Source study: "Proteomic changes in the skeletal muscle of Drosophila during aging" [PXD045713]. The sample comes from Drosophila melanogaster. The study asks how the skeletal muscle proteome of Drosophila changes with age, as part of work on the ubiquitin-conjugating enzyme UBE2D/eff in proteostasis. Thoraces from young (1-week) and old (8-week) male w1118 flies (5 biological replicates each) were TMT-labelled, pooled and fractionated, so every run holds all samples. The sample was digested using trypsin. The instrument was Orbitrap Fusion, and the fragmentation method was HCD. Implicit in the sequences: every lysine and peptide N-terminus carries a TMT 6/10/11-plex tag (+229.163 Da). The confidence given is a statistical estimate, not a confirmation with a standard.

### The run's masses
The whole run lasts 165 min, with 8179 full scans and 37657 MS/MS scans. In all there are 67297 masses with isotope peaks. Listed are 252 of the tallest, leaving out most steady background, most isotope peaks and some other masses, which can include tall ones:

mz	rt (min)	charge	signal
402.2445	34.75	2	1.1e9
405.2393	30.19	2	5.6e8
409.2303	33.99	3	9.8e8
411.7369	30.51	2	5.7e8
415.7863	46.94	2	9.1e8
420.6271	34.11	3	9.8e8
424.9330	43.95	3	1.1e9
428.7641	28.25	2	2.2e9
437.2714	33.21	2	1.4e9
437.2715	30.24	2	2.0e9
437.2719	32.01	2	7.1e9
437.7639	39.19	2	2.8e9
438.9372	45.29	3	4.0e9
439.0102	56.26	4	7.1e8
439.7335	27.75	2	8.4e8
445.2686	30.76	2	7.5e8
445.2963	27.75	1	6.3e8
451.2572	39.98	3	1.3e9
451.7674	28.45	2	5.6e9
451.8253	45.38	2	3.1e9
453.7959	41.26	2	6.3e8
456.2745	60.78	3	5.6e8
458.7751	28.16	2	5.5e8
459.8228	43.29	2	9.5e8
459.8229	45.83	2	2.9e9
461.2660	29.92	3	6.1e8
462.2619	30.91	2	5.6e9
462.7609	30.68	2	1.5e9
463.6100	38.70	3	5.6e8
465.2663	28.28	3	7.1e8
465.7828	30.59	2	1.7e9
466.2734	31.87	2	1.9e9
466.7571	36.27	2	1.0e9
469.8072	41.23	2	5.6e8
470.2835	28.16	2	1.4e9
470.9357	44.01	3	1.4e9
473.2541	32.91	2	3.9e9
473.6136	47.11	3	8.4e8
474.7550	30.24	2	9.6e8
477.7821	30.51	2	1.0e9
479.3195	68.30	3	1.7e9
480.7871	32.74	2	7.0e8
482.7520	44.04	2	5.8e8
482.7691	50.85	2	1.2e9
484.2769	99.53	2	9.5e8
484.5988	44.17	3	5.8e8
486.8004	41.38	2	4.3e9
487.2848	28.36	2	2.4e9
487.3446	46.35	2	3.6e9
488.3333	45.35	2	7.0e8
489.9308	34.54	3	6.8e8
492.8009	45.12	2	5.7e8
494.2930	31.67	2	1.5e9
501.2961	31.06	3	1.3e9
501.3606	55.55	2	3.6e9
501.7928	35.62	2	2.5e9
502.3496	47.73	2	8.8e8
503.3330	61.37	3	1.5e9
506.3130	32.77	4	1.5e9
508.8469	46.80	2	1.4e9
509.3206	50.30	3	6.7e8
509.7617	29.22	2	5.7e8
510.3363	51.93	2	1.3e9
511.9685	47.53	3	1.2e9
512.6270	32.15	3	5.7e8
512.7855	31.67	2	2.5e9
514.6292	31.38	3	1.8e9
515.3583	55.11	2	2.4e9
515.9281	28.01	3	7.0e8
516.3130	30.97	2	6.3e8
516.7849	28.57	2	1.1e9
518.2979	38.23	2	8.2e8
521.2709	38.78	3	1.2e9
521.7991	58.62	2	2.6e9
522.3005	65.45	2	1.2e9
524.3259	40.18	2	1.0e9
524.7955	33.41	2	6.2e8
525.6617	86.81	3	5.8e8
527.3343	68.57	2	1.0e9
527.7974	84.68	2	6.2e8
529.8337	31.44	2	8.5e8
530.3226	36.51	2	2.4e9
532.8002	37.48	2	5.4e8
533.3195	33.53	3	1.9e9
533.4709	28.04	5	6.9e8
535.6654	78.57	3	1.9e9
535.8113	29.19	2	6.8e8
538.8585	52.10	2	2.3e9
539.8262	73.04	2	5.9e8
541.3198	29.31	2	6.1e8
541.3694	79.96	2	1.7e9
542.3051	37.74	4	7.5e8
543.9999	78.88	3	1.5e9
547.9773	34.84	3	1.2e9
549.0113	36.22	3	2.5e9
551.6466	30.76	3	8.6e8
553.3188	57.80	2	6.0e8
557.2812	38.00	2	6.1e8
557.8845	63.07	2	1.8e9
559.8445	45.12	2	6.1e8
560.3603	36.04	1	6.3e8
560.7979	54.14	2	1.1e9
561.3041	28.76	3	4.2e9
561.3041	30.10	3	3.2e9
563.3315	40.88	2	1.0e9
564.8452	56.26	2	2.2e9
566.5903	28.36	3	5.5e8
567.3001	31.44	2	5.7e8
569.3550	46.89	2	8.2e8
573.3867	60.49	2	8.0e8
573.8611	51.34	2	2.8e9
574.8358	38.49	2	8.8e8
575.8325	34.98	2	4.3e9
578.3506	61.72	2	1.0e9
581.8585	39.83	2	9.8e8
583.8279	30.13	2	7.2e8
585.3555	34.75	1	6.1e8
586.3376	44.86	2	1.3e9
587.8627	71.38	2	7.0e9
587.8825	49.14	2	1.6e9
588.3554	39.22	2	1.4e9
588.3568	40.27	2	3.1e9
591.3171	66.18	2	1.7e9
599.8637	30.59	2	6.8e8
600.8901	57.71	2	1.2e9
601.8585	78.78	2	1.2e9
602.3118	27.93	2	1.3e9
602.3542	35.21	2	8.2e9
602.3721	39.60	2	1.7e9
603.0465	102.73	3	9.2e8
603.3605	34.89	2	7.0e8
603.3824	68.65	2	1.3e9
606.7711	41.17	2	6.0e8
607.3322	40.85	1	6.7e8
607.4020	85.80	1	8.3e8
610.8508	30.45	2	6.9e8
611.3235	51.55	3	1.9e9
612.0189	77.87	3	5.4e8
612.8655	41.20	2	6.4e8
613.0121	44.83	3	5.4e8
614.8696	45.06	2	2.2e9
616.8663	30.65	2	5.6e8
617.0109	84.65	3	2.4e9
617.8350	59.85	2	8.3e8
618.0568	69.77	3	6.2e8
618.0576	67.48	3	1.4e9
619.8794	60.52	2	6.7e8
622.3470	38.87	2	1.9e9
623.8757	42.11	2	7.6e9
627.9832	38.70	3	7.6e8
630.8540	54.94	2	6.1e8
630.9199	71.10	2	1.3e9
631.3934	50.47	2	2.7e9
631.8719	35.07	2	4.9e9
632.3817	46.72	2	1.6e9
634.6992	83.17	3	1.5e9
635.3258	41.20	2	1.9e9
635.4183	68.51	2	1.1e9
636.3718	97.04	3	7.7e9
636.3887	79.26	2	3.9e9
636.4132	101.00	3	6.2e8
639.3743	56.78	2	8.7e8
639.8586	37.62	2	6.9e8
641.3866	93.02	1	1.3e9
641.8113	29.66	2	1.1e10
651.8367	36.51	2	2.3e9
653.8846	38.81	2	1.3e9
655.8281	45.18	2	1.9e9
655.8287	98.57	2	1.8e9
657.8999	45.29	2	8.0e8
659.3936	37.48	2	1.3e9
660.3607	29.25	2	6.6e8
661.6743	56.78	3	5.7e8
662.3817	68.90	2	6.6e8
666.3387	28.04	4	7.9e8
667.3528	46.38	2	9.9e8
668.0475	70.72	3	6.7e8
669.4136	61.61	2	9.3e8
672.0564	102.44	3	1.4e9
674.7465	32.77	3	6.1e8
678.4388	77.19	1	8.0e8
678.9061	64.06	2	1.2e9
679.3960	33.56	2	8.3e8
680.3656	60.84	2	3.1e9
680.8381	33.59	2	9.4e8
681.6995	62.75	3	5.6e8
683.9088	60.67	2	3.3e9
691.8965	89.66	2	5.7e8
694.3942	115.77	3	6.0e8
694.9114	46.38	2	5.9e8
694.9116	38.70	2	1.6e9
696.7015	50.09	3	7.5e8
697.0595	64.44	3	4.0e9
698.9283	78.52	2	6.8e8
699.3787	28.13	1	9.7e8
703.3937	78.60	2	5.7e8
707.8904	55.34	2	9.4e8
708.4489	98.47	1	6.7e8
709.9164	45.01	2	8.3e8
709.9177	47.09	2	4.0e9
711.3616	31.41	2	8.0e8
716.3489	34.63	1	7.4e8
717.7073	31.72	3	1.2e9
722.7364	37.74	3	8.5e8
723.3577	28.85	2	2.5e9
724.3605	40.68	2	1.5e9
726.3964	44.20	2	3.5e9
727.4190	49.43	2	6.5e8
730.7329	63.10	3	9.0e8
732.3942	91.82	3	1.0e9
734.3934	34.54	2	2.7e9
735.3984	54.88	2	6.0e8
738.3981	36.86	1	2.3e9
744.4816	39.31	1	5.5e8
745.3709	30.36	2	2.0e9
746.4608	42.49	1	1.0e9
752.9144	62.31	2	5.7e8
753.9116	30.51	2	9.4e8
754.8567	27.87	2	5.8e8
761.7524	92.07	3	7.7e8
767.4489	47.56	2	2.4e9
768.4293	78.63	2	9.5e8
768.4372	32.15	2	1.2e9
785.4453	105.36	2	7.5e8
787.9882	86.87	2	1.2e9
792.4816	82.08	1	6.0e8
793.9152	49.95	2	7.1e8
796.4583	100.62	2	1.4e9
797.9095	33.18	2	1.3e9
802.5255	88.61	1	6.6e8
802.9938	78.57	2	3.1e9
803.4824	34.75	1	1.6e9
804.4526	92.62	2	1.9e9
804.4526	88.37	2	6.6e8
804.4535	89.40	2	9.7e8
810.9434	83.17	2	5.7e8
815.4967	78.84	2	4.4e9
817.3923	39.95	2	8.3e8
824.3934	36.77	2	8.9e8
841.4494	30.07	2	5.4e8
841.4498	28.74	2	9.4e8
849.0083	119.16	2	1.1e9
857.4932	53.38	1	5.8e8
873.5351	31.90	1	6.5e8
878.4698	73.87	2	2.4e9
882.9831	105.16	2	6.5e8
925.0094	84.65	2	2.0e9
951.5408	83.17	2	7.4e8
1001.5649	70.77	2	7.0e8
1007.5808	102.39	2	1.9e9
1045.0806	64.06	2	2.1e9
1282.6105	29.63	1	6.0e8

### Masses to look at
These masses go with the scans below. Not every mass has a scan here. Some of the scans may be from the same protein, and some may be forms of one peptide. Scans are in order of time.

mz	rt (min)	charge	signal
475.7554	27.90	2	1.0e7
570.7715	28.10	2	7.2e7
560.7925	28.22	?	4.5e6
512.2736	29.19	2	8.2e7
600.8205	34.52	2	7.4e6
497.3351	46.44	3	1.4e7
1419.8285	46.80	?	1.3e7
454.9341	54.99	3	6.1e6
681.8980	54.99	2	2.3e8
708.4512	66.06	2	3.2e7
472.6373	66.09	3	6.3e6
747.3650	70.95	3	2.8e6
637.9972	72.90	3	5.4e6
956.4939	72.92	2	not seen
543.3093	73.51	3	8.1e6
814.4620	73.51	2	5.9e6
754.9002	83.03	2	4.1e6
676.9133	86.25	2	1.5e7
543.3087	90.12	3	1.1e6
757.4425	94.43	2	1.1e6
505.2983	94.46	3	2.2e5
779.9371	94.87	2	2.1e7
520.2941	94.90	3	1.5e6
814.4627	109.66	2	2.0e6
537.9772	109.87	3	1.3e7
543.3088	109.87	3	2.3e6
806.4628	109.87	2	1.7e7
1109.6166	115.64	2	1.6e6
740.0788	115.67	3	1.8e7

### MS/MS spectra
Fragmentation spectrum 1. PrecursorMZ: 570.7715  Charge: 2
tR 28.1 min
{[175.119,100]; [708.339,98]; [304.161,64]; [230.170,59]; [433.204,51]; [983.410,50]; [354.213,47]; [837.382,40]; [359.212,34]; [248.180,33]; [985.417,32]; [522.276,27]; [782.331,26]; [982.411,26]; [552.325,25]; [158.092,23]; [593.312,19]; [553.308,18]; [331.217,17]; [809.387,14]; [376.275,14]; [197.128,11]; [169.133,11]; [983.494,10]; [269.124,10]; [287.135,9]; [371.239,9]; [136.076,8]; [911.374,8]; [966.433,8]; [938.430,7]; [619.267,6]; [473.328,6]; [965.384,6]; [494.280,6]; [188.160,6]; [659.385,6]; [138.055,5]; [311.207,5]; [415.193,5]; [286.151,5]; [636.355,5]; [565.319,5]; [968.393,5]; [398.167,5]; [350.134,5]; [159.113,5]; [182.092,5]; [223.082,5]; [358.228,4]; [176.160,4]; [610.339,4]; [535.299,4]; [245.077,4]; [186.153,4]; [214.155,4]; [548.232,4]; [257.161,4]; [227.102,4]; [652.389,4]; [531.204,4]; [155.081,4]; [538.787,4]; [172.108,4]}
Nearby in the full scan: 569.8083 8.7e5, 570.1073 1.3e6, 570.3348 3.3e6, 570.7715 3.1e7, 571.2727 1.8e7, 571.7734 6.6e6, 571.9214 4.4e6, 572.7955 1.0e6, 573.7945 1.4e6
Ions assigned: 136.076 [Y immonium], 158.092 [y1-17], 175.119 [y1], 230.170 [tag ion], 245.077 [internal DE], 286.151 [y2-18], 287.135 [y2-17], 304.161 [y2], 331.217 [a1], 350.134 [internal YAD], 359.212 [b1], 415.193 [y3-18], 433.204 [y3], 494.280 [a2], 522.276 [b2], 531.204 [y4-17], 548.232 [y4], 565.319 [a3], 593.312 [b3], 619.267 [y5], 708.339 [b4], 782.331 [y6], 809.387 [a5], 837.382 [b5], 938.430 [a6], 966.433 [b6]
Proposed peptide: EYADEER
Confidence: 0.99

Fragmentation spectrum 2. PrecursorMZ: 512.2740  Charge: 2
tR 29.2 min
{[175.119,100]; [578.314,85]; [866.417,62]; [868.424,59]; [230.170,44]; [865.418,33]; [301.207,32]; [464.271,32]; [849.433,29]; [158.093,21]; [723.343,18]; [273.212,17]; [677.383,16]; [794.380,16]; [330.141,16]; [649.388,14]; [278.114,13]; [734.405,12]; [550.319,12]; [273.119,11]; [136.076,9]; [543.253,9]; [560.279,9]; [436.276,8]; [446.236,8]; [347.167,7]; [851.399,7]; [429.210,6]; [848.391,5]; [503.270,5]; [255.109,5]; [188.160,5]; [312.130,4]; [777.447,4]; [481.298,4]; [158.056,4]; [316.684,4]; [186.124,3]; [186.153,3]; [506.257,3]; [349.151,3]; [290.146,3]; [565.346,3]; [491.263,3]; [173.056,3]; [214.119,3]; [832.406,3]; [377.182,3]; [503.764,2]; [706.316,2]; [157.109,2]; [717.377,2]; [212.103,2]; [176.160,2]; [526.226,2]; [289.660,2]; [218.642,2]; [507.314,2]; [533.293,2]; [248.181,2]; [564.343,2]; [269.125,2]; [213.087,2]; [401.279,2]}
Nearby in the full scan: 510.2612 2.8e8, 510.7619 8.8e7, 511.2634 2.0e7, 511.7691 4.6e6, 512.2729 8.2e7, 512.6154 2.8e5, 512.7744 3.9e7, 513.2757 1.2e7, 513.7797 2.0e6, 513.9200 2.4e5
Ions assigned: 136.076 [Y immonium], 157.109 [y1-18], 158.093 [y1-17], 173.056 [internal GD], 175.119 [y1], 186.124 [internal NV-28], 214.119 [internal NV], 230.170 [tag ion], 273.119 [y2-17], 273.212 [a1], 278.114 [internal YN], 290.146 [y2], 301.207 [b1], 330.141 [y3-17], 347.167 [y3], 377.182 [internal YNV], 429.210 [y4-17], 436.276 [a2], 446.236 [y4], 464.271 [b2], 503.270 [precursor-18^2], 503.764 [precursor-17^2], 543.253 [y5-17], 550.319 [a3], 560.279 [y5], 578.314 [b3], 649.388 [a4], 677.383 [b4], 706.316 [y6-17], 717.377 [b5-17], 723.343 [y6], 734.405 [b5], 832.406 [b6-17], 849.433 [b6]
Proposed peptide: AYNVGDR
Confidence: 0.99

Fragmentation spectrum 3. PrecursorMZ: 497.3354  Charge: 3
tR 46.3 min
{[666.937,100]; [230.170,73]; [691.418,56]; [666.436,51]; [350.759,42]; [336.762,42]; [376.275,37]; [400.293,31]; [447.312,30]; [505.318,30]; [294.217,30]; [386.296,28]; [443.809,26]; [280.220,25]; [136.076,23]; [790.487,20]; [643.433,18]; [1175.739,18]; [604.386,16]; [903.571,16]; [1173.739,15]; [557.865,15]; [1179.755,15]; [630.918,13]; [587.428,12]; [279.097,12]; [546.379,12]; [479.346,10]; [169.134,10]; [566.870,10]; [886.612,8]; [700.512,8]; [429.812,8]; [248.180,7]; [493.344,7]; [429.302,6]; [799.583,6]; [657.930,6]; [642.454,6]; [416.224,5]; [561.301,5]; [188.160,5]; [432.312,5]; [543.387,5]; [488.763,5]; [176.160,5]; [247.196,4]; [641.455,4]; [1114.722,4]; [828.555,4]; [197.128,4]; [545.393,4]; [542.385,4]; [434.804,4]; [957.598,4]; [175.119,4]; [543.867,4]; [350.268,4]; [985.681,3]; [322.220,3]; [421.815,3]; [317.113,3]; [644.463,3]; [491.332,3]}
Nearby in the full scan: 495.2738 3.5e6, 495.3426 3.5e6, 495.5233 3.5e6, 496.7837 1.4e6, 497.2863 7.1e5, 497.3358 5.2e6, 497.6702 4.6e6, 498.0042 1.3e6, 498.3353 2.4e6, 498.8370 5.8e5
Ions assigned: 230.170 [tag ion], 294.217 [b1^2], 350.759 [b2^2], 376.275 [y1], 400.293 [b3^2], 434.804 [b4-18^2], 443.809 [b4^2], 491.332 [precursor-18^3], 493.344 [b5^2], 505.318 [y2], 557.865 [b6^2], 587.428 [b1], 604.386 [y3], 691.418 [y4], 700.512 [b2], 790.487 [y5], 799.583 [b3], 886.612 [b4], 903.571 [y6], 985.681 [b5], 1114.722 [b6]
Proposed peptide: KLVSVEK
Confidence: 0.99

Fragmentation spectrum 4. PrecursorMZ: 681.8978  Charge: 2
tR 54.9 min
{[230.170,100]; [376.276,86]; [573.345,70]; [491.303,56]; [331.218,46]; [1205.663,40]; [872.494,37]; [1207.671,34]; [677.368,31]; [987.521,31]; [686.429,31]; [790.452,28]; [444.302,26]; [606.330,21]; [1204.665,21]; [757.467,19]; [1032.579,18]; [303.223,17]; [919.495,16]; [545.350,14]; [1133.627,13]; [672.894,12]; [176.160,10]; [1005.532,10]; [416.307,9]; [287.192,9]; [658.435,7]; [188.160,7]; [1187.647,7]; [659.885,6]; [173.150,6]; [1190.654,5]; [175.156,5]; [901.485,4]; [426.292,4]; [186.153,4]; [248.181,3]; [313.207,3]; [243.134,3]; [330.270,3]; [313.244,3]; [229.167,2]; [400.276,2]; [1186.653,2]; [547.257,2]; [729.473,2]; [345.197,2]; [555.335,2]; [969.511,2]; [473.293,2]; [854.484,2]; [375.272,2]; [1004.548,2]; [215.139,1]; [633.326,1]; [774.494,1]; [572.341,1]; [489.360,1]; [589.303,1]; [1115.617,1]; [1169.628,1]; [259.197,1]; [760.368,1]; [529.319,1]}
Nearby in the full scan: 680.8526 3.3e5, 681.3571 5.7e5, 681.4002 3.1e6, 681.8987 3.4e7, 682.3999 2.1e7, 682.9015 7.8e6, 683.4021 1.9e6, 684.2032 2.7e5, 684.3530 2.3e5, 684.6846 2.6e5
Ions assigned: 215.139 [internal LE-28], 230.170 [tag ion], 243.134 [internal LE], 303.223 [a1], 331.218 [b1], 376.276 [y1], 416.307 [a2], 426.292 [b2-18], 444.302 [b2], 473.293 [y2-18], 491.303 [y2], 545.350 [a3], 555.335 [b3-18], 573.345 [b3], 589.303 [y3-17], 606.330 [y3], 658.435 [a4], 672.894 [precursor-18^2], 677.368 [y4], 686.429 [b4], 729.473 [a5], 757.467 [b5], 790.452 [y5], 854.484 [b6-18], 872.494 [b6], 901.485 [y6-18], 919.495 [y6], 969.511 [b7-18], 987.521 [b7], 1032.579 [y7]
Proposed peptide: TLELADDK
Confidence: 0.99

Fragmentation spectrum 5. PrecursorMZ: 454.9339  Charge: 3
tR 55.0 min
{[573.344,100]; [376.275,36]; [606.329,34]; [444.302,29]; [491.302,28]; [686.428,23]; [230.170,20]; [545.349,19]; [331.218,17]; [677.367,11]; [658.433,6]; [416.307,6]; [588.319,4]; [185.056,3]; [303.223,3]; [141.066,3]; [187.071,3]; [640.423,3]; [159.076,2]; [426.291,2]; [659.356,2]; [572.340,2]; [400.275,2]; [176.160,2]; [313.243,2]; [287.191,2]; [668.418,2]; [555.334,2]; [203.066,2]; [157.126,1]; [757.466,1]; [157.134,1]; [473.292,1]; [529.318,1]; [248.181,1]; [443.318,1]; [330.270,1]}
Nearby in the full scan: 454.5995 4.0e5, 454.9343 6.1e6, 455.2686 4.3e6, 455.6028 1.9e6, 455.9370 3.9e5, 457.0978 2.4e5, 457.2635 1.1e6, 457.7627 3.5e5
The same neutral mass as scan 4, at another charge and at about the same time. The peaks in common include scan 4's b2, b3, b4, b5, y1, y2, y3 and y4.
Ions assigned: 159.076 [internal AD-28], 187.071 [internal AD], 230.170 [tag ion], 303.223 [a1], 331.218 [b1], 376.275 [y1], 416.307 [a2], 426.291 [b2-18], 444.302 [b2], 473.292 [y2-18], 491.302 [y2], 545.349 [a3], 555.334 [b3-18], 573.344 [b3], 588.319 [y3-18], 606.329 [y3], 658.433 [a4], 659.356 [y4-18], 668.418 [b4-18], 677.367 [y4], 686.428 [b4], 757.466 [b5]
Proposed peptide: TLELADDK
Confidence: 0.99

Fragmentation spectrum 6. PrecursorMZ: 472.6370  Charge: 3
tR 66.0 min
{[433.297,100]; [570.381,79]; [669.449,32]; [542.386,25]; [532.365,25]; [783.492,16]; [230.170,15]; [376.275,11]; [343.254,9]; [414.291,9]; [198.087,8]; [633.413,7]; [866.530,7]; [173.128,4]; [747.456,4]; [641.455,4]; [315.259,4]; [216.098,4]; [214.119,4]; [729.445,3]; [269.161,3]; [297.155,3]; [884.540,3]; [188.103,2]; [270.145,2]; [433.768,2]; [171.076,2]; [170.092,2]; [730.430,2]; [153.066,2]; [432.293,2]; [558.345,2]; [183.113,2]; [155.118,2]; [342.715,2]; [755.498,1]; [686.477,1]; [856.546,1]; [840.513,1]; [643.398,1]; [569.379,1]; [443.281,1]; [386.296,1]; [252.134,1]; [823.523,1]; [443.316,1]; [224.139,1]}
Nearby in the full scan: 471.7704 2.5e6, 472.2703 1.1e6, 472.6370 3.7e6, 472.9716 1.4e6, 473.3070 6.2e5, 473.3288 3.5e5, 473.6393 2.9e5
Ions assigned: 188.103 [internal NT-28], 198.087 [internal NT-18], 214.119 [internal VN], 216.098 [internal NT], 230.170 [tag ion], 315.259 [a1], 343.254 [b1], 376.275 [y1], 386.296 [a2], 414.291 [b2], 433.297 [y2], 443.316 [a3], 532.365 [y3], 542.386 [a4], 570.381 [b4], 633.413 [y4], 641.455 [a5], 669.449 [b5], 729.445 [y5-18], 730.430 [y5-17], 747.456 [y5], 755.498 [a6], 783.492 [b6], 856.546 [a7], 866.530 [b7-18], 884.540 [b7]
Proposed peptide: LAGVVNTVGK
Confidence: 0.99

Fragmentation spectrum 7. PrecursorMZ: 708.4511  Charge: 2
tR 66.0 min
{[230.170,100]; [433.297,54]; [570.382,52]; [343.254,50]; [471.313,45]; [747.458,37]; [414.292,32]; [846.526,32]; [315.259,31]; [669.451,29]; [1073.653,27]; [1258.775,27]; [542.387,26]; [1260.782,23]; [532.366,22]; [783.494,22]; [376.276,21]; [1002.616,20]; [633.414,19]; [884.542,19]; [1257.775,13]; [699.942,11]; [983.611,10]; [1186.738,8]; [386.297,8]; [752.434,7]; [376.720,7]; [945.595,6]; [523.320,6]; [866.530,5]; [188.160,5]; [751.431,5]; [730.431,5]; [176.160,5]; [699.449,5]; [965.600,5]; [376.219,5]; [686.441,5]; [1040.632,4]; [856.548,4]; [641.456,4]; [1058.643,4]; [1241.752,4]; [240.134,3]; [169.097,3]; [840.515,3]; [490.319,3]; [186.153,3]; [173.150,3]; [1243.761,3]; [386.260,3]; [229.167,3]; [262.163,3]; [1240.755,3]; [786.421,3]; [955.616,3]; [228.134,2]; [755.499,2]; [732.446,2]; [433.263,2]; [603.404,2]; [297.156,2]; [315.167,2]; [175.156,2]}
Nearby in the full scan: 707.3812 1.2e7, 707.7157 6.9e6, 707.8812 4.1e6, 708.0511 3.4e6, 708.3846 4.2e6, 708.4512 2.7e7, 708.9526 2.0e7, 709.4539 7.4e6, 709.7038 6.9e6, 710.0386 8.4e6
The same neutral mass as scan 6, at another charge and at about the same time. The peaks in common include that scan's b5, b6, b7, y1, y2, y3, y4 and y5.
Ions assigned: 228.134 [internal AGV], 230.170 [tag ion], 297.156 [internal VNT-18], 315.167 [internal VNT], 315.259 [a1], 343.254 [b1], 376.276 [y1], 386.297 [a2], 414.292 [b2], 433.297 [y2], 471.313 [b3], 532.366 [y3], 542.387 [a4], 570.382 [b4], 633.414 [y4], 641.456 [a5], 669.451 [b5], 699.449 [precursor-18^2], 699.942 [precursor-17^2], 730.431 [y5-17], 747.458 [y5], 755.499 [a6], 783.494 [b6], 846.526 [y6], 856.548 [a7], 866.530 [b7-18], 884.542 [b7], 945.595 [y7], 955.616 [a8], 965.600 [b8-18], 983.611 [b8], 1002.616 [y8], 1040.632 [b9], 1073.653 [y9]
Proposed peptide: LAGVVNTVGK
Confidence: 0.99

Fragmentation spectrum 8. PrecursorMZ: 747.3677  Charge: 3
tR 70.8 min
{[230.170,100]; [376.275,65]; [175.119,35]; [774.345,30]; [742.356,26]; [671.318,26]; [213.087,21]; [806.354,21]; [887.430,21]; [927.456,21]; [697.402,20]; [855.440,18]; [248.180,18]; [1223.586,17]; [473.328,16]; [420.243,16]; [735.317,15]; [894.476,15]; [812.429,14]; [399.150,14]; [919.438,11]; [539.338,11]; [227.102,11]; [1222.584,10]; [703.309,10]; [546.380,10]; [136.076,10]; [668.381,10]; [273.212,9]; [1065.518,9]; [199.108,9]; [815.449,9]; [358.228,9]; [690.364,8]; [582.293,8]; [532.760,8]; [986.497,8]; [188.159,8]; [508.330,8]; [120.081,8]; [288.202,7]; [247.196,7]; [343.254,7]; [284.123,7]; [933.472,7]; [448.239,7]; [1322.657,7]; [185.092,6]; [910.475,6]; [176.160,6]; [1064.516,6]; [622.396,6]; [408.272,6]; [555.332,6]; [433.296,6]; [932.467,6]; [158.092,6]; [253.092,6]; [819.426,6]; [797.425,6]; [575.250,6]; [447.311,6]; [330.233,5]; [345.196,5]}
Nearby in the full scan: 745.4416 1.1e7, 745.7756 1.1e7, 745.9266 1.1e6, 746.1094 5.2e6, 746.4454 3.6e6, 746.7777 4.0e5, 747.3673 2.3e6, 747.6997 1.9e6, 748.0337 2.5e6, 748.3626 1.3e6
Ions assigned: 120.081 [F immonium], 136.076 [Y immonium], 158.092 [y1-17], 175.119 [y1], 230.170 [tag ion], 330.233 [a1], 358.228 [b1], 532.760 [y8^2], 671.318 [b4-64], 697.402 [y5], 735.317 [b4], 742.356 [b5-64], 806.354 [b5], 812.429 [y6], 855.440 [b6-64], 919.438 [b6], 927.456 [y7], 1064.516 [y8], 1222.584 [y10]
Proposed peptide: QM(+15.99)DDALVGTHDDYFLVR
Confidence: 0.99

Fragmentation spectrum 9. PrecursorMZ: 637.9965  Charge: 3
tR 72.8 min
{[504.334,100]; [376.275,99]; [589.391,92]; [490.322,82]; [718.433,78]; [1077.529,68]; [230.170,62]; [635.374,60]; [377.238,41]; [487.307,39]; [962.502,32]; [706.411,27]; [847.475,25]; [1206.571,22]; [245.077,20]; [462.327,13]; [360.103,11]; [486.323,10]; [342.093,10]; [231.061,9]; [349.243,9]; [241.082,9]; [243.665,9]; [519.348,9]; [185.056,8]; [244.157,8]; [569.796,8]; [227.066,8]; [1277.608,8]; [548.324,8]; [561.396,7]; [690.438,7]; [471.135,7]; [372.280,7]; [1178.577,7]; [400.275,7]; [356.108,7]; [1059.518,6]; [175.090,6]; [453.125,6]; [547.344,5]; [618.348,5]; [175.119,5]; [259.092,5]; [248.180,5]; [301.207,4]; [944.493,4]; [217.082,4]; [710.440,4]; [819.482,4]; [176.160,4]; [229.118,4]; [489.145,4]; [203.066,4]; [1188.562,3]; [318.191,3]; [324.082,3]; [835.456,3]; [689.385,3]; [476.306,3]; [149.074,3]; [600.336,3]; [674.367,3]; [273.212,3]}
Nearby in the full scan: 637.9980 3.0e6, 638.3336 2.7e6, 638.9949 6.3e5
Ions assigned: 203.066 [internal DD-28], 217.082 [internal ED-28], 227.066 [internal ED-18], 229.118 [internal VE], 230.170 [tag ion], 231.061 [internal DD], 241.082 [internal EE-18], 244.157 [y2-17^2], 245.077 [internal ED], 259.092 [internal EE], 318.191 [y3^2], 342.093 [internal EDD-18], 349.243 [a1], 360.103 [internal EDD], 376.275 [y1], 377.238 [b1], 462.327 [a2], 486.323 [y2-18], 487.307 [y2-17], 489.145 [internal EEDD], 490.322 [b2], 504.334 [y2], 561.396 [a3], 589.391 [b3], 618.348 [y3-17], 635.374 [y3], 689.385 [y4-17], 690.438 [a4], 706.411 [y4], 718.433 [b4], 819.482 [a5], 835.456 [y5], 847.475 [b5], 944.493 [b6-18], 962.502 [b6], 1059.518 [b7-18], 1077.529 [b7], 1178.577 [a8], 1188.562 [b8-18], 1206.571 [b8], 1277.608 [b9]
Proposed peptide: FIVEEDDEAMQK
Confidence: 0.99

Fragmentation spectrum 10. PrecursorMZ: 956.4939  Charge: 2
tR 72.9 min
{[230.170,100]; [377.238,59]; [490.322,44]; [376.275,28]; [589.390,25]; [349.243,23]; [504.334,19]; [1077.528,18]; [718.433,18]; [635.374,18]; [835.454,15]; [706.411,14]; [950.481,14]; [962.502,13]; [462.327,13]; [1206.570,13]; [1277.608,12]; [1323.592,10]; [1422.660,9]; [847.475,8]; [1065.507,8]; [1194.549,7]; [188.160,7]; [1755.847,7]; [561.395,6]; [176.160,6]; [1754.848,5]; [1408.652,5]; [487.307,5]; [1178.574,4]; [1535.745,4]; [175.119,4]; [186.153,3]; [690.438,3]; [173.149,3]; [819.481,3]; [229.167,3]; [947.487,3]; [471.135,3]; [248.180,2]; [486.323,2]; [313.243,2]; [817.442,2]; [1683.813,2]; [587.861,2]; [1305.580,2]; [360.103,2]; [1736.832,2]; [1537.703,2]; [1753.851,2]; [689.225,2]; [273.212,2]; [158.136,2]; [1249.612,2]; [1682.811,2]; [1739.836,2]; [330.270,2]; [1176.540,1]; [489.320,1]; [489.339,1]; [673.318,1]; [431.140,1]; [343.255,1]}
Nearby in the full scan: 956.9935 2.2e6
The same neutral mass as scan 9, at another charge and at about the same time. Shared peaks include scan 9's b7, b8, b9, y1, y2, y3, y4 and y5.
Ions assigned: 230.170 [tag ion], 349.243 [a1], 360.103 [internal EDD], 376.275 [y1], 377.238 [b1], 431.140 [internal DDEA], 462.327 [a2], 486.323 [y2-18], 487.307 [y2-17], 490.322 [b2], 504.334 [y2], 561.395 [a3], 589.390 [b3], 635.374 [y3], 690.438 [a4], 706.411 [y4], 718.433 [b4], 817.442 [y5-18], 819.481 [a5], 835.454 [y5], 847.475 [b5], 947.487 [precursor-18^2], 950.481 [y6], 962.502 [b6], 1065.507 [y7], 1077.528 [b7], 1176.540 [y8-18], 1178.574 [a8], 1194.549 [y8], 1206.570 [b8], 1249.612 [a9], 1277.608 [b9], 1305.580 [y9-18], 1323.592 [y9], 1408.652 [b10], 1422.660 [y10], 1535.745 [y11]
Proposed peptide: FIVEEDDEAMQK
Confidence: 0.99

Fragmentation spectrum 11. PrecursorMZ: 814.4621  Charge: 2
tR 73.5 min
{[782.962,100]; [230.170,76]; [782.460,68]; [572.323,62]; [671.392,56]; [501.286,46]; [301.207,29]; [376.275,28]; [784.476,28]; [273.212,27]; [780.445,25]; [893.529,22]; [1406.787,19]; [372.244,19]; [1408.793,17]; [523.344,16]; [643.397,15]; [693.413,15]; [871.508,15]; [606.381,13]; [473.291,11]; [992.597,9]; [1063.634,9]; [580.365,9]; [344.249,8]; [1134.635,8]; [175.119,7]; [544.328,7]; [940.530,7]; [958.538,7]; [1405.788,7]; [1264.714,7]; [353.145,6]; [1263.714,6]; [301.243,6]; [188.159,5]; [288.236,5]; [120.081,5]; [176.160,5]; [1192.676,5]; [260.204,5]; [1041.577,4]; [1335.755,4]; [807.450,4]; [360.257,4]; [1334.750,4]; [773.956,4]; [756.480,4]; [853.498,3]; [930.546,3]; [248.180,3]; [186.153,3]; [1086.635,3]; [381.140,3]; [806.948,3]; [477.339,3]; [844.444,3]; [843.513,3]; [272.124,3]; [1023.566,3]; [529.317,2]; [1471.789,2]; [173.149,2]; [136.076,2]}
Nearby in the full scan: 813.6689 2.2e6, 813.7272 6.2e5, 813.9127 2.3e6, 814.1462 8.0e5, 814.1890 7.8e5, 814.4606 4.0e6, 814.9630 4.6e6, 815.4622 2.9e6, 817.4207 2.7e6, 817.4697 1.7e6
Ions assigned: 120.081 [F immonium], 230.170 [tag ion], 272.124 [internal AEA], 273.212 [a1], 301.207 [b1], 344.249 [a2], 372.244 [b2], 376.275 [y1], 473.291 [a3], 501.286 [b3], 523.344 [y2], 544.328 [a4], 572.323 [b4], 606.381 [y3-64], 643.397 [a5], 671.392 [b5], 693.413 [y4-64], 756.480 [a6], 780.445 [y5-64], 782.460 [precursor-64^2], 782.962 [precursor-64^2+i], 784.476 [b6], 843.513 [a7], 844.444 [y5], 853.498 [b7-18], 871.508 [b7], 893.529 [y6-64], 930.546 [a8], 940.530 [b8-18], 958.538 [b8], 992.597 [y7-64], 1041.577 [b9-64], 1063.634 [y8-64], 1192.676 [y9-64], 1263.714 [y10-64], 1264.714 [y10-64+i]
Proposed peptide: AAEAVLSSM(+15.99)FK
Confidence: 0.99

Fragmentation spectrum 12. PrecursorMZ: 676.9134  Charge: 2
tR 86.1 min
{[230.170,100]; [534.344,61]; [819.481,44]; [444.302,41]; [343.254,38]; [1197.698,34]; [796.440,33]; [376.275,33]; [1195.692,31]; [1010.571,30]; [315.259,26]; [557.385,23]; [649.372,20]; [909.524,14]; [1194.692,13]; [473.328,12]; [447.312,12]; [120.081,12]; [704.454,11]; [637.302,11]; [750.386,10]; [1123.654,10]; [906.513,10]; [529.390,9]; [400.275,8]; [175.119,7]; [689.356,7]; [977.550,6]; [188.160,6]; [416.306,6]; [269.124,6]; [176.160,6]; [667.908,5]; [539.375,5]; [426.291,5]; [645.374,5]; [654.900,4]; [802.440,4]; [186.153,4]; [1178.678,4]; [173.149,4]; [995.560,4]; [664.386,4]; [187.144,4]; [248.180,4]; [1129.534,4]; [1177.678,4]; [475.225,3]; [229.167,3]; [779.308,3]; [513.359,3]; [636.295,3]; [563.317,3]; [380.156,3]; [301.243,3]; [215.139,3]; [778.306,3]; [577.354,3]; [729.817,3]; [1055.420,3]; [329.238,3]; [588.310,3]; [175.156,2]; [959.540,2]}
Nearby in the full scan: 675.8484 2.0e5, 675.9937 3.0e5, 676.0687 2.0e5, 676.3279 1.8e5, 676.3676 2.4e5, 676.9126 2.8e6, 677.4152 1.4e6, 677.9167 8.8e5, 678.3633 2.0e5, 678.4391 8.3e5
Ions assigned: 120.081 [F immonium], 187.144 [internal TI-28], 215.139 [internal TI], 230.170 [tag ion], 315.259 [a1], 343.254 [b1], 376.275 [y1], 416.306 [a2], 426.291 [b2-18], 444.302 [b2], 447.312 [y2], 529.390 [a3], 534.344 [y3], 539.375 [b3-18], 557.385 [b3], 649.372 [y4], 667.908 [precursor-18^2], 704.454 [b4], 796.440 [y5], 819.481 [b5], 906.513 [b6], 909.524 [y6], 959.540 [b7-18], 977.550 [b7], 1010.571 [y7]
Proposed peptide: LTIFDSAK
Confidence: 0.99

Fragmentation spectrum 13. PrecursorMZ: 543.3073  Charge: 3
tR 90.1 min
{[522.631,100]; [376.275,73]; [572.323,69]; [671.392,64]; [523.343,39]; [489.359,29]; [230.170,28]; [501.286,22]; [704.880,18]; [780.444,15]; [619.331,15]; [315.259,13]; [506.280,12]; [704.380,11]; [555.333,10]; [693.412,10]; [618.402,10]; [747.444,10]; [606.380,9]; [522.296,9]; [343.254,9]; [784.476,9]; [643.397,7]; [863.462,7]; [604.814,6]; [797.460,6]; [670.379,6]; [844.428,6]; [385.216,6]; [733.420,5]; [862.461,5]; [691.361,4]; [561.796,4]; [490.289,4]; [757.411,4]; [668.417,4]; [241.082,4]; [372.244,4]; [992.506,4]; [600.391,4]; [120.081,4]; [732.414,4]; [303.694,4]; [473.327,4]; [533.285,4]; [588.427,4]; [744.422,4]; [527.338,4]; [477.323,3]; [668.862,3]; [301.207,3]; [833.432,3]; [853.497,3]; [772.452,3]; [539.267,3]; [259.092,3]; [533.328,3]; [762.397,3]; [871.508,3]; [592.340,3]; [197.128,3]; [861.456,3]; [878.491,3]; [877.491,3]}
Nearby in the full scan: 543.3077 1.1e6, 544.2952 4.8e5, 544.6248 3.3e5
The same neutral mass as scan 11, at another charge, but 17 min later. The peaks in common include scan 11's b2, b3, b4, b5, b6, b7, y1 and y2.
Ions assigned: 120.081 [F immonium], 230.170 [tag ion], 301.207 [b1], 372.244 [b2], 376.275 [y1], 501.286 [b3], 523.343 [y2], 572.323 [b4], 606.380 [y3-64], 643.397 [a5], 670.379 [y3], 671.392 [b5], 693.412 [y4-64], 757.411 [y4], 780.444 [y5-64], 784.476 [b6], 853.497 [b7-18], 871.508 [b7]
Proposed peptide: AAEAVLSSM(+15.99)FK
Confidence: 0.99

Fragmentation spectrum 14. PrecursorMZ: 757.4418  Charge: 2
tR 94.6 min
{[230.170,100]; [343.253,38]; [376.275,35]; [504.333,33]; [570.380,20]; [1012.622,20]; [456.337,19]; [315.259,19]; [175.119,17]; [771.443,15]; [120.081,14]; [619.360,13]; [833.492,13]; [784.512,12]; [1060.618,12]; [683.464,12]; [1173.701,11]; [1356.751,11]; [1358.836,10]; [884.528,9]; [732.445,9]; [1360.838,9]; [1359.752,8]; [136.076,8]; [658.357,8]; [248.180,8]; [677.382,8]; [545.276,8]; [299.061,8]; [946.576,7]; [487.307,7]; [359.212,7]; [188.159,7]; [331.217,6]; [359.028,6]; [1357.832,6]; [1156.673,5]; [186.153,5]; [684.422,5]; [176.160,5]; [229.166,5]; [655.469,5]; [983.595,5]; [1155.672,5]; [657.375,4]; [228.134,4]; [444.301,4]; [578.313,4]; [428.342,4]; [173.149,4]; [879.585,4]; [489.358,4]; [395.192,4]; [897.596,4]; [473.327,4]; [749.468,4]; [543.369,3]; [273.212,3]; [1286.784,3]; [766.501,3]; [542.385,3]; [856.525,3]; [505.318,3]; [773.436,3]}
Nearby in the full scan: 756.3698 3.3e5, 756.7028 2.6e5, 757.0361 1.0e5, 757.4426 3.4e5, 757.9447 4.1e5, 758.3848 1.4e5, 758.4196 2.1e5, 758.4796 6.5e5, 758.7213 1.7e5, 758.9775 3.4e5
Ions assigned: 175.119 [y1], 230.170 [tag ion], 331.217 [a1], 359.212 [b1], 545.276 [b3], 658.357 [b4], 771.443 [b5], 856.525 [y7], 884.528 [b6], 983.595 [b7], 1155.672 [y10], 1156.673 [y10+i]
Proposed peptide: EGEILIVLNER
Confidence: 0.90

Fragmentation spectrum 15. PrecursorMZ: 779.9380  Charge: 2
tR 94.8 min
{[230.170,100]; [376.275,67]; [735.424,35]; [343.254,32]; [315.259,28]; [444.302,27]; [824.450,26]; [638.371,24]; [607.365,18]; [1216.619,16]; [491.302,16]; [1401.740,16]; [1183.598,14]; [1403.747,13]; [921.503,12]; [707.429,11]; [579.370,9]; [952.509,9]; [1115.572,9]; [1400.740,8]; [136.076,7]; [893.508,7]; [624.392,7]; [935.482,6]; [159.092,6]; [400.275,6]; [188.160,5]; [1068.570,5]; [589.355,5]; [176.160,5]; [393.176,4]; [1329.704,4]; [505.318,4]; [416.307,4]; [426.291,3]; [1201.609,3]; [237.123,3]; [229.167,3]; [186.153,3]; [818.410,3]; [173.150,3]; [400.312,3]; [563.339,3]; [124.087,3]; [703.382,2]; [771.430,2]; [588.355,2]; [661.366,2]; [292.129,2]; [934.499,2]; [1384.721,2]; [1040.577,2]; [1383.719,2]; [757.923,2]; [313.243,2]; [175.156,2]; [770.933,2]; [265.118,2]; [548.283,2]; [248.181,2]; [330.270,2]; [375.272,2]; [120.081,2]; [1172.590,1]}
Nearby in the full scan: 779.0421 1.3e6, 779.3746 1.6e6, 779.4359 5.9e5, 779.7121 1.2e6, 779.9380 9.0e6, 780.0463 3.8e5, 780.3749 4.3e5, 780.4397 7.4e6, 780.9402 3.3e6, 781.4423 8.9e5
Ions assigned: 120.081 [F immonium], 136.076 [Y immonium], 159.092 [W immonium], 230.170 [tag ion], 237.123 [internal TY-28], 265.118 [internal TY], 292.129 [internal YQ], 315.259 [a1], 343.254 [b1], 376.275 [y1], 393.176 [internal TYQ], 416.307 [a2], 426.291 [b2-18], 444.302 [b2], 491.302 [y2], 579.370 [a3], 589.355 [b3-18], 607.365 [b3], 638.371 [y3], 707.429 [a4], 735.424 [b4], 770.933 [precursor-18^2], 771.430 [precursor-17^2], 824.450 [y4], 893.508 [a5], 921.503 [b5], 934.499 [y5-18], 935.482 [y5-17], 952.509 [y5], 1040.577 [a6], 1068.570 [b6], 1115.572 [y6], 1183.598 [b7], 1216.619 [y7]
Proposed peptide: ITYQWFDK
Confidence: 0.99

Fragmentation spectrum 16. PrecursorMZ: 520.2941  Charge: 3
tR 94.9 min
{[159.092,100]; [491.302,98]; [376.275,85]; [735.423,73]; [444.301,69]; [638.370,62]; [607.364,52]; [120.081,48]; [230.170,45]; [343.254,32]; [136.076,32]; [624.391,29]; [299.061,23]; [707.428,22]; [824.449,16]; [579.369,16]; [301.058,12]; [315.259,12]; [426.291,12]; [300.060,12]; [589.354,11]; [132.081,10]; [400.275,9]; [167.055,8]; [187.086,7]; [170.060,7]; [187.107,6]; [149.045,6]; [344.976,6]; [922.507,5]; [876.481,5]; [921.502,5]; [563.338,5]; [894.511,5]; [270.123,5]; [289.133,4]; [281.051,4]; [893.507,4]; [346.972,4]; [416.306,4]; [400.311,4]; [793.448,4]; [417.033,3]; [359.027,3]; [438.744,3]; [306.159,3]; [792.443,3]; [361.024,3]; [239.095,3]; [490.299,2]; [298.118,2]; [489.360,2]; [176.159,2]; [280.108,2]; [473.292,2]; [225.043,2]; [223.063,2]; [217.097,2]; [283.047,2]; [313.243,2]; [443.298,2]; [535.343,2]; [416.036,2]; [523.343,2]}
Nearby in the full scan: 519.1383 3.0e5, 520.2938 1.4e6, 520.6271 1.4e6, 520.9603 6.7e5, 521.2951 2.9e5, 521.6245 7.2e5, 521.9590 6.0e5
The same neutral mass as scan 15, in a different charge state and at about the same time. Shared peaks include that scan's b2, b3, b4, b5, y1, y2, y3 and y4.
Ions assigned: 120.081 [F immonium], 136.076 [Y immonium], 159.092 [W immonium], 230.170 [tag ion], 315.259 [a1], 343.254 [b1], 376.275 [y1], 416.306 [a2], 426.291 [b2-18], 444.301 [b2], 473.292 [y2-18], 491.302 [y2], 579.369 [a3], 589.354 [b3-18], 607.364 [b3], 638.370 [y3], 707.428 [a4], 735.423 [b4], 824.449 [y4], 893.507 [a5], 894.511 [a5+i], 921.502 [b5], 922.507 [b5+i]
Proposed peptide: ITYQWFDK
Confidence: 0.99

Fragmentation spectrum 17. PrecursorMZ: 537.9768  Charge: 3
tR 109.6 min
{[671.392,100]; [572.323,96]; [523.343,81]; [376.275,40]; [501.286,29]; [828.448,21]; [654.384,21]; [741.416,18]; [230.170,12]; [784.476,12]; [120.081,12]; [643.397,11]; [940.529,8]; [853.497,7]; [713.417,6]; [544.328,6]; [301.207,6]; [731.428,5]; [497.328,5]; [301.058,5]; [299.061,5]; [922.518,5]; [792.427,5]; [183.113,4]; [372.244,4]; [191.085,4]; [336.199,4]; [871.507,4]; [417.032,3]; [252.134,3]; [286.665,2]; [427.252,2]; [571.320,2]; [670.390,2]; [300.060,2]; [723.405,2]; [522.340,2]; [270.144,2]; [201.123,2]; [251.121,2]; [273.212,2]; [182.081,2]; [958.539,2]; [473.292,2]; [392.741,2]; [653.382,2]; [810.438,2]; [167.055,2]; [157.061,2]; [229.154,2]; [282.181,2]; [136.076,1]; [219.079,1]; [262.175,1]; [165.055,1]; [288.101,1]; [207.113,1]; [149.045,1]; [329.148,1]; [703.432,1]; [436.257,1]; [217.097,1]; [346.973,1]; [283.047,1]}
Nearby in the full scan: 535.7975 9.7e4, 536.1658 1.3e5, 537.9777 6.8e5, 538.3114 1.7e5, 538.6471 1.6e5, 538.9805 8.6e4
Compared with scan 13, this peptide measures about 15.99 Da lighter. Recurring here: that scan's b2, b3, b4, b5, b6, b7, y1 and y2. Moved by the same mass: scan 13's y3 to 654.384, y4 to 741.416.
Ions assigned: 120.081 [F immonium], 183.113 [internal LS-18], 191.085 [internal SM-28], 201.123 [internal LS], 219.079 [internal SM], 230.170 [tag ion], 262.175 [y2^2], 273.212 [a1], 301.207 [b1], 372.244 [b2], 376.275 [y1], 473.292 [a3], 501.286 [b3], 523.343 [y2], 544.328 [a4], 572.323 [b4], 643.397 [a5], 653.382 [b5-18], 654.384 [y3], 671.392 [b5], 723.405 [y4-18], 741.416 [y4], 784.476 [b6], 810.438 [y5-18], 828.448 [y5], 853.497 [b7-18], 871.507 [b7], 940.529 [b8-18], 958.539 [b8]
Proposed peptide: AAEAVLSSMFK
Confidence: 0.99

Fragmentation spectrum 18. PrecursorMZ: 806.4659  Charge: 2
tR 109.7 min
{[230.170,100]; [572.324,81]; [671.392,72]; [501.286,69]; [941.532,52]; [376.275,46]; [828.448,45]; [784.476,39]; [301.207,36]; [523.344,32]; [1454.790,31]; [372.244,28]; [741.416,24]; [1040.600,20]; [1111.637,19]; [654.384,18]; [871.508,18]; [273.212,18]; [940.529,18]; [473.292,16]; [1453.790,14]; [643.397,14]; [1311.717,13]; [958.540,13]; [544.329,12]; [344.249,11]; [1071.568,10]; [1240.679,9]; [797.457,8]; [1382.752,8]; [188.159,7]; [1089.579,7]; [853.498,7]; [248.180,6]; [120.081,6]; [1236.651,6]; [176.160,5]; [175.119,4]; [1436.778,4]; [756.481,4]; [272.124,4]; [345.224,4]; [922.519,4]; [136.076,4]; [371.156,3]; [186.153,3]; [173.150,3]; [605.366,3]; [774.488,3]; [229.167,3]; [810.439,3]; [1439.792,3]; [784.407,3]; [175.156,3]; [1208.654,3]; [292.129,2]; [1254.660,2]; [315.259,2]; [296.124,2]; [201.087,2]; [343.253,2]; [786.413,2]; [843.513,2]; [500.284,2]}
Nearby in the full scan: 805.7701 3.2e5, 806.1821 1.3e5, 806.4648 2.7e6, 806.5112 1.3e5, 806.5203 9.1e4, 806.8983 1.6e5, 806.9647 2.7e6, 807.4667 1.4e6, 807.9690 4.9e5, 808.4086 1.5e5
Same neutral mass as scan 17, at another charge and at about the same time. Recurring here: that scan's b6, b7, b8, y1, y2, y3, y4 and y5.
Ions assigned: 120.081 [F immonium], 201.087 [internal AE], 230.170 [tag ion], 272.124 [internal AEA], 273.212 [a1], 301.207 [b1], 344.249 [a2], 372.244 [b2], 376.275 [y1], 473.292 [a3], 501.286 [b3], 523.344 [y2], 544.329 [a4], 572.324 [b4], 643.397 [a5], 654.384 [y3], 671.392 [b5], 741.416 [y4], 756.481 [a6], 784.476 [b6], 797.457 [precursor-18^2], 810.439 [y5-18], 828.448 [y5], 843.513 [a7], 853.498 [b7-18], 871.508 [b7], 940.529 [b8-18], 941.532 [y6], 958.540 [b8], 1040.600 [y7], 1071.568 [b9-18], 1089.579 [b9], 1111.637 [y8], 1208.654 [a10], 1236.651 [b10], 1240.679 [y9], 1311.717 [y10]
Proposed peptide: AAEAVLSSMFK
Confidence: 0.99

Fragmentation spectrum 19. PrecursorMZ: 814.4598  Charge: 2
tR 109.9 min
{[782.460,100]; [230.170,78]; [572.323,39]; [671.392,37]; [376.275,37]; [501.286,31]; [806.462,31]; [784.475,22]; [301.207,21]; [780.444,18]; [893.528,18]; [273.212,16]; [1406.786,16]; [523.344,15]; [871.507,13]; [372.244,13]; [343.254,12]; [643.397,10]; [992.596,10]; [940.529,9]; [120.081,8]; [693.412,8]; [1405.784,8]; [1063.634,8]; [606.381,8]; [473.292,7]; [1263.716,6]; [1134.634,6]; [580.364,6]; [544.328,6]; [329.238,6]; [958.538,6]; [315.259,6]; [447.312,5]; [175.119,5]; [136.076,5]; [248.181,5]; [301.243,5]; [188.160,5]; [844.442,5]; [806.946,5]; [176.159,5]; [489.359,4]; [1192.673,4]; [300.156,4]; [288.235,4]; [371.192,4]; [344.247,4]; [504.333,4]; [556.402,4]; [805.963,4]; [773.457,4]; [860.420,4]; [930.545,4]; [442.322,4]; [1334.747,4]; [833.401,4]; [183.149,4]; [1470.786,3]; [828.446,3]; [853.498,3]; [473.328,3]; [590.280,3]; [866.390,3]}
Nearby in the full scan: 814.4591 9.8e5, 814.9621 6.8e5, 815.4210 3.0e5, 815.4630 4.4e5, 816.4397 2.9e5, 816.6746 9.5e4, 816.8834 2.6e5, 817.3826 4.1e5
The same precursor as scan 11, but 36 min later. Recurring here: that scan's b4, b5, b6, b7, b8, y1, y2 and y5.
Ions assigned: 120.081 [F immonium], 230.170 [tag ion], 273.212 [a1], 300.156 [internal EAV], 301.207 [b1], 344.247 [a2], 371.192 [internal AEAV], 372.244 [b2], 376.275 [y1], 473.292 [a3], 501.286 [b3], 523.344 [y2], 544.328 [a4], 572.323 [b4], 606.381 [y3-64], 643.397 [a5], 671.392 [b5], 693.412 [y4-64], 780.444 [y5-64], 782.460 [precursor-64^2], 784.475 [b6], 844.442 [y5], 853.498 [b7-18], 871.507 [b7], 893.528 [y6-64], 930.545 [a8], 940.529 [b8-18], 958.538 [b8], 992.596 [y7-64], 1063.634 [y8-64], 1192.673 [y9-64], 1263.716 [y10-64]
Proposed peptide: AAEAVLSSM(+15.99)FK
Confidence: 0.99

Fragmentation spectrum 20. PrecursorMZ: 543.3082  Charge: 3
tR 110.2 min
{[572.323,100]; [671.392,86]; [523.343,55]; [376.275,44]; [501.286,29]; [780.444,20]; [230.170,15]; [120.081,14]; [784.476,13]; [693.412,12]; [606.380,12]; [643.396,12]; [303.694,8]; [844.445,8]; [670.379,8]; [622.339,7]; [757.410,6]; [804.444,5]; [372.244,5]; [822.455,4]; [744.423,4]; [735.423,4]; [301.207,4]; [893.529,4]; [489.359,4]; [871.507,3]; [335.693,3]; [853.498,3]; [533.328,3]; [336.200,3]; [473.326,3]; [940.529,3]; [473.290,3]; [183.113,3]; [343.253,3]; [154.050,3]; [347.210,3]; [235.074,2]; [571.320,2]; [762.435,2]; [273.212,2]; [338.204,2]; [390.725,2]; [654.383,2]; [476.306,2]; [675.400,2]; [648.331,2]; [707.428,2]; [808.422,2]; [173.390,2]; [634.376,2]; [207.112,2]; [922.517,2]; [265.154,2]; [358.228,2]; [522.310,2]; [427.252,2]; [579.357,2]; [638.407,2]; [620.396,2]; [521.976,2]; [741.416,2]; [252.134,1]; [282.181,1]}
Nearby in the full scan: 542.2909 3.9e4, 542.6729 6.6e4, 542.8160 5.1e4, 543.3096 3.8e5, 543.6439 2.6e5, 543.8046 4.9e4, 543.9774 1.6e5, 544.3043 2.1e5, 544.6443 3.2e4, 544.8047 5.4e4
Same neutral mass as scan 19, in a different charge state and at about the same time. Shared peaks include that scan's b3, b4, b5, b6, b7, y1, y2 and y5.
Ions assigned: 120.081 [F immonium], 230.170 [tag ion], 235.074 [internal SM(+15.99)], 273.212 [a1], 301.207 [b1], 303.694 [y3-64^2], 335.693 [y3^2], 372.244 [b2], 376.275 [y1], 473.290 [a3], 501.286 [b3], 521.976 [precursor-64^3], 522.310 [precursor-64^3+i], 523.343 [y2], 572.323 [b4], 606.380 [y3-64], 643.396 [a5], 670.379 [y3], 671.392 [b5], 693.412 [y4-64], 757.410 [y4], 780.444 [y5-64], 784.476 [b6], 844.445 [y5], 853.498 [b7-18], 871.507 [b7], 893.529 [y6-64], 940.529 [b8-18]
Proposed peptide: AAEAVLSSM(+15.99)FK
Confidence: 0.99

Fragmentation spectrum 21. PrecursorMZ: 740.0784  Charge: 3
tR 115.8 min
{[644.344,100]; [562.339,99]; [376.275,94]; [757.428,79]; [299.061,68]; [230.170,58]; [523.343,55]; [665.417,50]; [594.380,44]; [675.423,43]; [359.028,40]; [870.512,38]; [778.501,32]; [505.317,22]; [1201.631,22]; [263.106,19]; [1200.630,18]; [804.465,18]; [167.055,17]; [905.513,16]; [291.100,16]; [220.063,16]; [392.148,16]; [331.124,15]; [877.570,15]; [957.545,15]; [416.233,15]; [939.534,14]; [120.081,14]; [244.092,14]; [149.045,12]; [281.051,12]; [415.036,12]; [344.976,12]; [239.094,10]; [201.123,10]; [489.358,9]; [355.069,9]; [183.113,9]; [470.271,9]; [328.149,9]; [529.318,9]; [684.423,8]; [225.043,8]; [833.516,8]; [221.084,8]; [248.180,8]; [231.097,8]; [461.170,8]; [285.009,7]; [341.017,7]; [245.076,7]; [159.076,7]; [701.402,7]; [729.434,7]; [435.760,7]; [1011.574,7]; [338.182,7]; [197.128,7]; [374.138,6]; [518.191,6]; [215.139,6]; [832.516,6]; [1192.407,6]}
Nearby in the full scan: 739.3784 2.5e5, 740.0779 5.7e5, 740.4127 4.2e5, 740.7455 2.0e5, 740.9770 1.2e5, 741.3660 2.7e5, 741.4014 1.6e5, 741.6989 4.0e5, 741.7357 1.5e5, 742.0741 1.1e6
Ions assigned: 159.076 [internal SA], 183.113 [internal LS-18], 197.128 [internal LT-18], 201.123 [internal LS], 215.139 [internal LT], 230.170 [tag ion], 231.097 [internal TE], 244.092 [internal AGD], 331.124 [internal SAGD], 376.275 [y1], 416.233 [b2], 505.317 [y2], 529.318 [b3], 562.339 [y3], 644.344 [b4], 675.423 [y4], 729.434 [a5], 757.428 [b5], 804.465 [y5], 870.512 [b6], 905.513 [y6], 939.534 [b7-18], 957.545 [b7], 1200.630 [b10], 1201.631 [b10+i]
Proposed peptide: ADIDILSAGDLTEIGEK
Confidence: 0.99

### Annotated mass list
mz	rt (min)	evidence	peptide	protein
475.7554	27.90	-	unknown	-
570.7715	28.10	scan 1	EYADEER	Trap1
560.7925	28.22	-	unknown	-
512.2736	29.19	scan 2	AYNVGDR	MRP
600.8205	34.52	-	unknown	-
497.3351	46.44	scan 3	KLVSVEK	Trap1
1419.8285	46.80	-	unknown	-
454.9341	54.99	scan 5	TLELADDK	Uncharacterized protein, isoform E (A0A0B4KFK4)
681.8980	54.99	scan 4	TLELADDK	Uncharacterized protein, isoform E (A0A0B4KFK4)
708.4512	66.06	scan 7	LAGVVNTVGK	MRP
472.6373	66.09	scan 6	LAGVVNTVGK	MRP
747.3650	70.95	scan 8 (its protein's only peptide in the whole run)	QM(+15.99)DDALVGTHDDYFLVR	RE68566p (Q8SYC4) (rests on one peptide)
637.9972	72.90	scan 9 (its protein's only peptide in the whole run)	FIVEEDDEAMQK	TpnC47D (rests on one peptide)
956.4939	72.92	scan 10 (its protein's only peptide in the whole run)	FIVEEDDEAMQK	TpnC47D (rests on one peptide)
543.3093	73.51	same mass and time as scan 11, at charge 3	AAEAVLSSM(+15.99)FK	Uncharacterized protein, isoform E (A0A0B4KFK4)
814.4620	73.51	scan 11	AAEAVLSSM(+15.99)FK	Uncharacterized protein, isoform E (A0A0B4KFK4)
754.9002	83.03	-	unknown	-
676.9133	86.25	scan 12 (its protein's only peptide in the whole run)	LTIFDSAK	Cyp9b2 (rests on one peptide)
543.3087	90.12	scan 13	AAEAVLSSM(+15.99)FK	Uncharacterized protein, isoform E (A0A0B4KFK4)
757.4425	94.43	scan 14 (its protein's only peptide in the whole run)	EGEILIVLNER	Asap (rests on one peptide)
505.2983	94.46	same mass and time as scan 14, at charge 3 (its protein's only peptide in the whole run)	EGEILIVLNER	Asap (rests on one peptide)
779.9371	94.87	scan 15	ITYQWFDK	MRP
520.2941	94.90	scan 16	ITYQWFDK	MRP
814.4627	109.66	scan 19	AAEAVLSSM(+15.99)FK	Uncharacterized protein, isoform E (A0A0B4KFK4)
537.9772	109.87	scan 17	AAEAVLSSMFK	Uncharacterized protein, isoform E (A0A0B4KFK4)
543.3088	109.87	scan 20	AAEAVLSSM(+15.99)FK	Uncharacterized protein, isoform E (A0A0B4KFK4)
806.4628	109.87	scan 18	AAEAVLSSMFK	Uncharacterized protein, isoform E (A0A0B4KFK4)
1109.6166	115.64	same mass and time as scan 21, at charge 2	ADIDILSAGDLTEIGEK	MRP
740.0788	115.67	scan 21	ADIDILSAGDLTEIGEK	MRP

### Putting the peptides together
- Scans 1 and 3: 2 peptides of Heat shock protein 75 kDa, mitochondrial (Trap1, A1Z6L9). These scans cover residues 251-257 and 535-541 of its 691 residues.
- Scans 2, 6, 7, 15, 16 and 21: 4 peptides of ABC-type glutathione-S-conjugate transporter (MRP, Q7KTC0). These scans cover residues 235-242, 701-710, 751-767 and 1184-1190 of its 1549 residues.
- Scans 4, 5, 11, 13, 17, 18, 19 and 20: 2 peptides of Uncharacterized protein, isoform E (Dmel\CG12814, A0A0B4KFK4). These scans cover residues 128-135 and 230-240 of its 441 residues.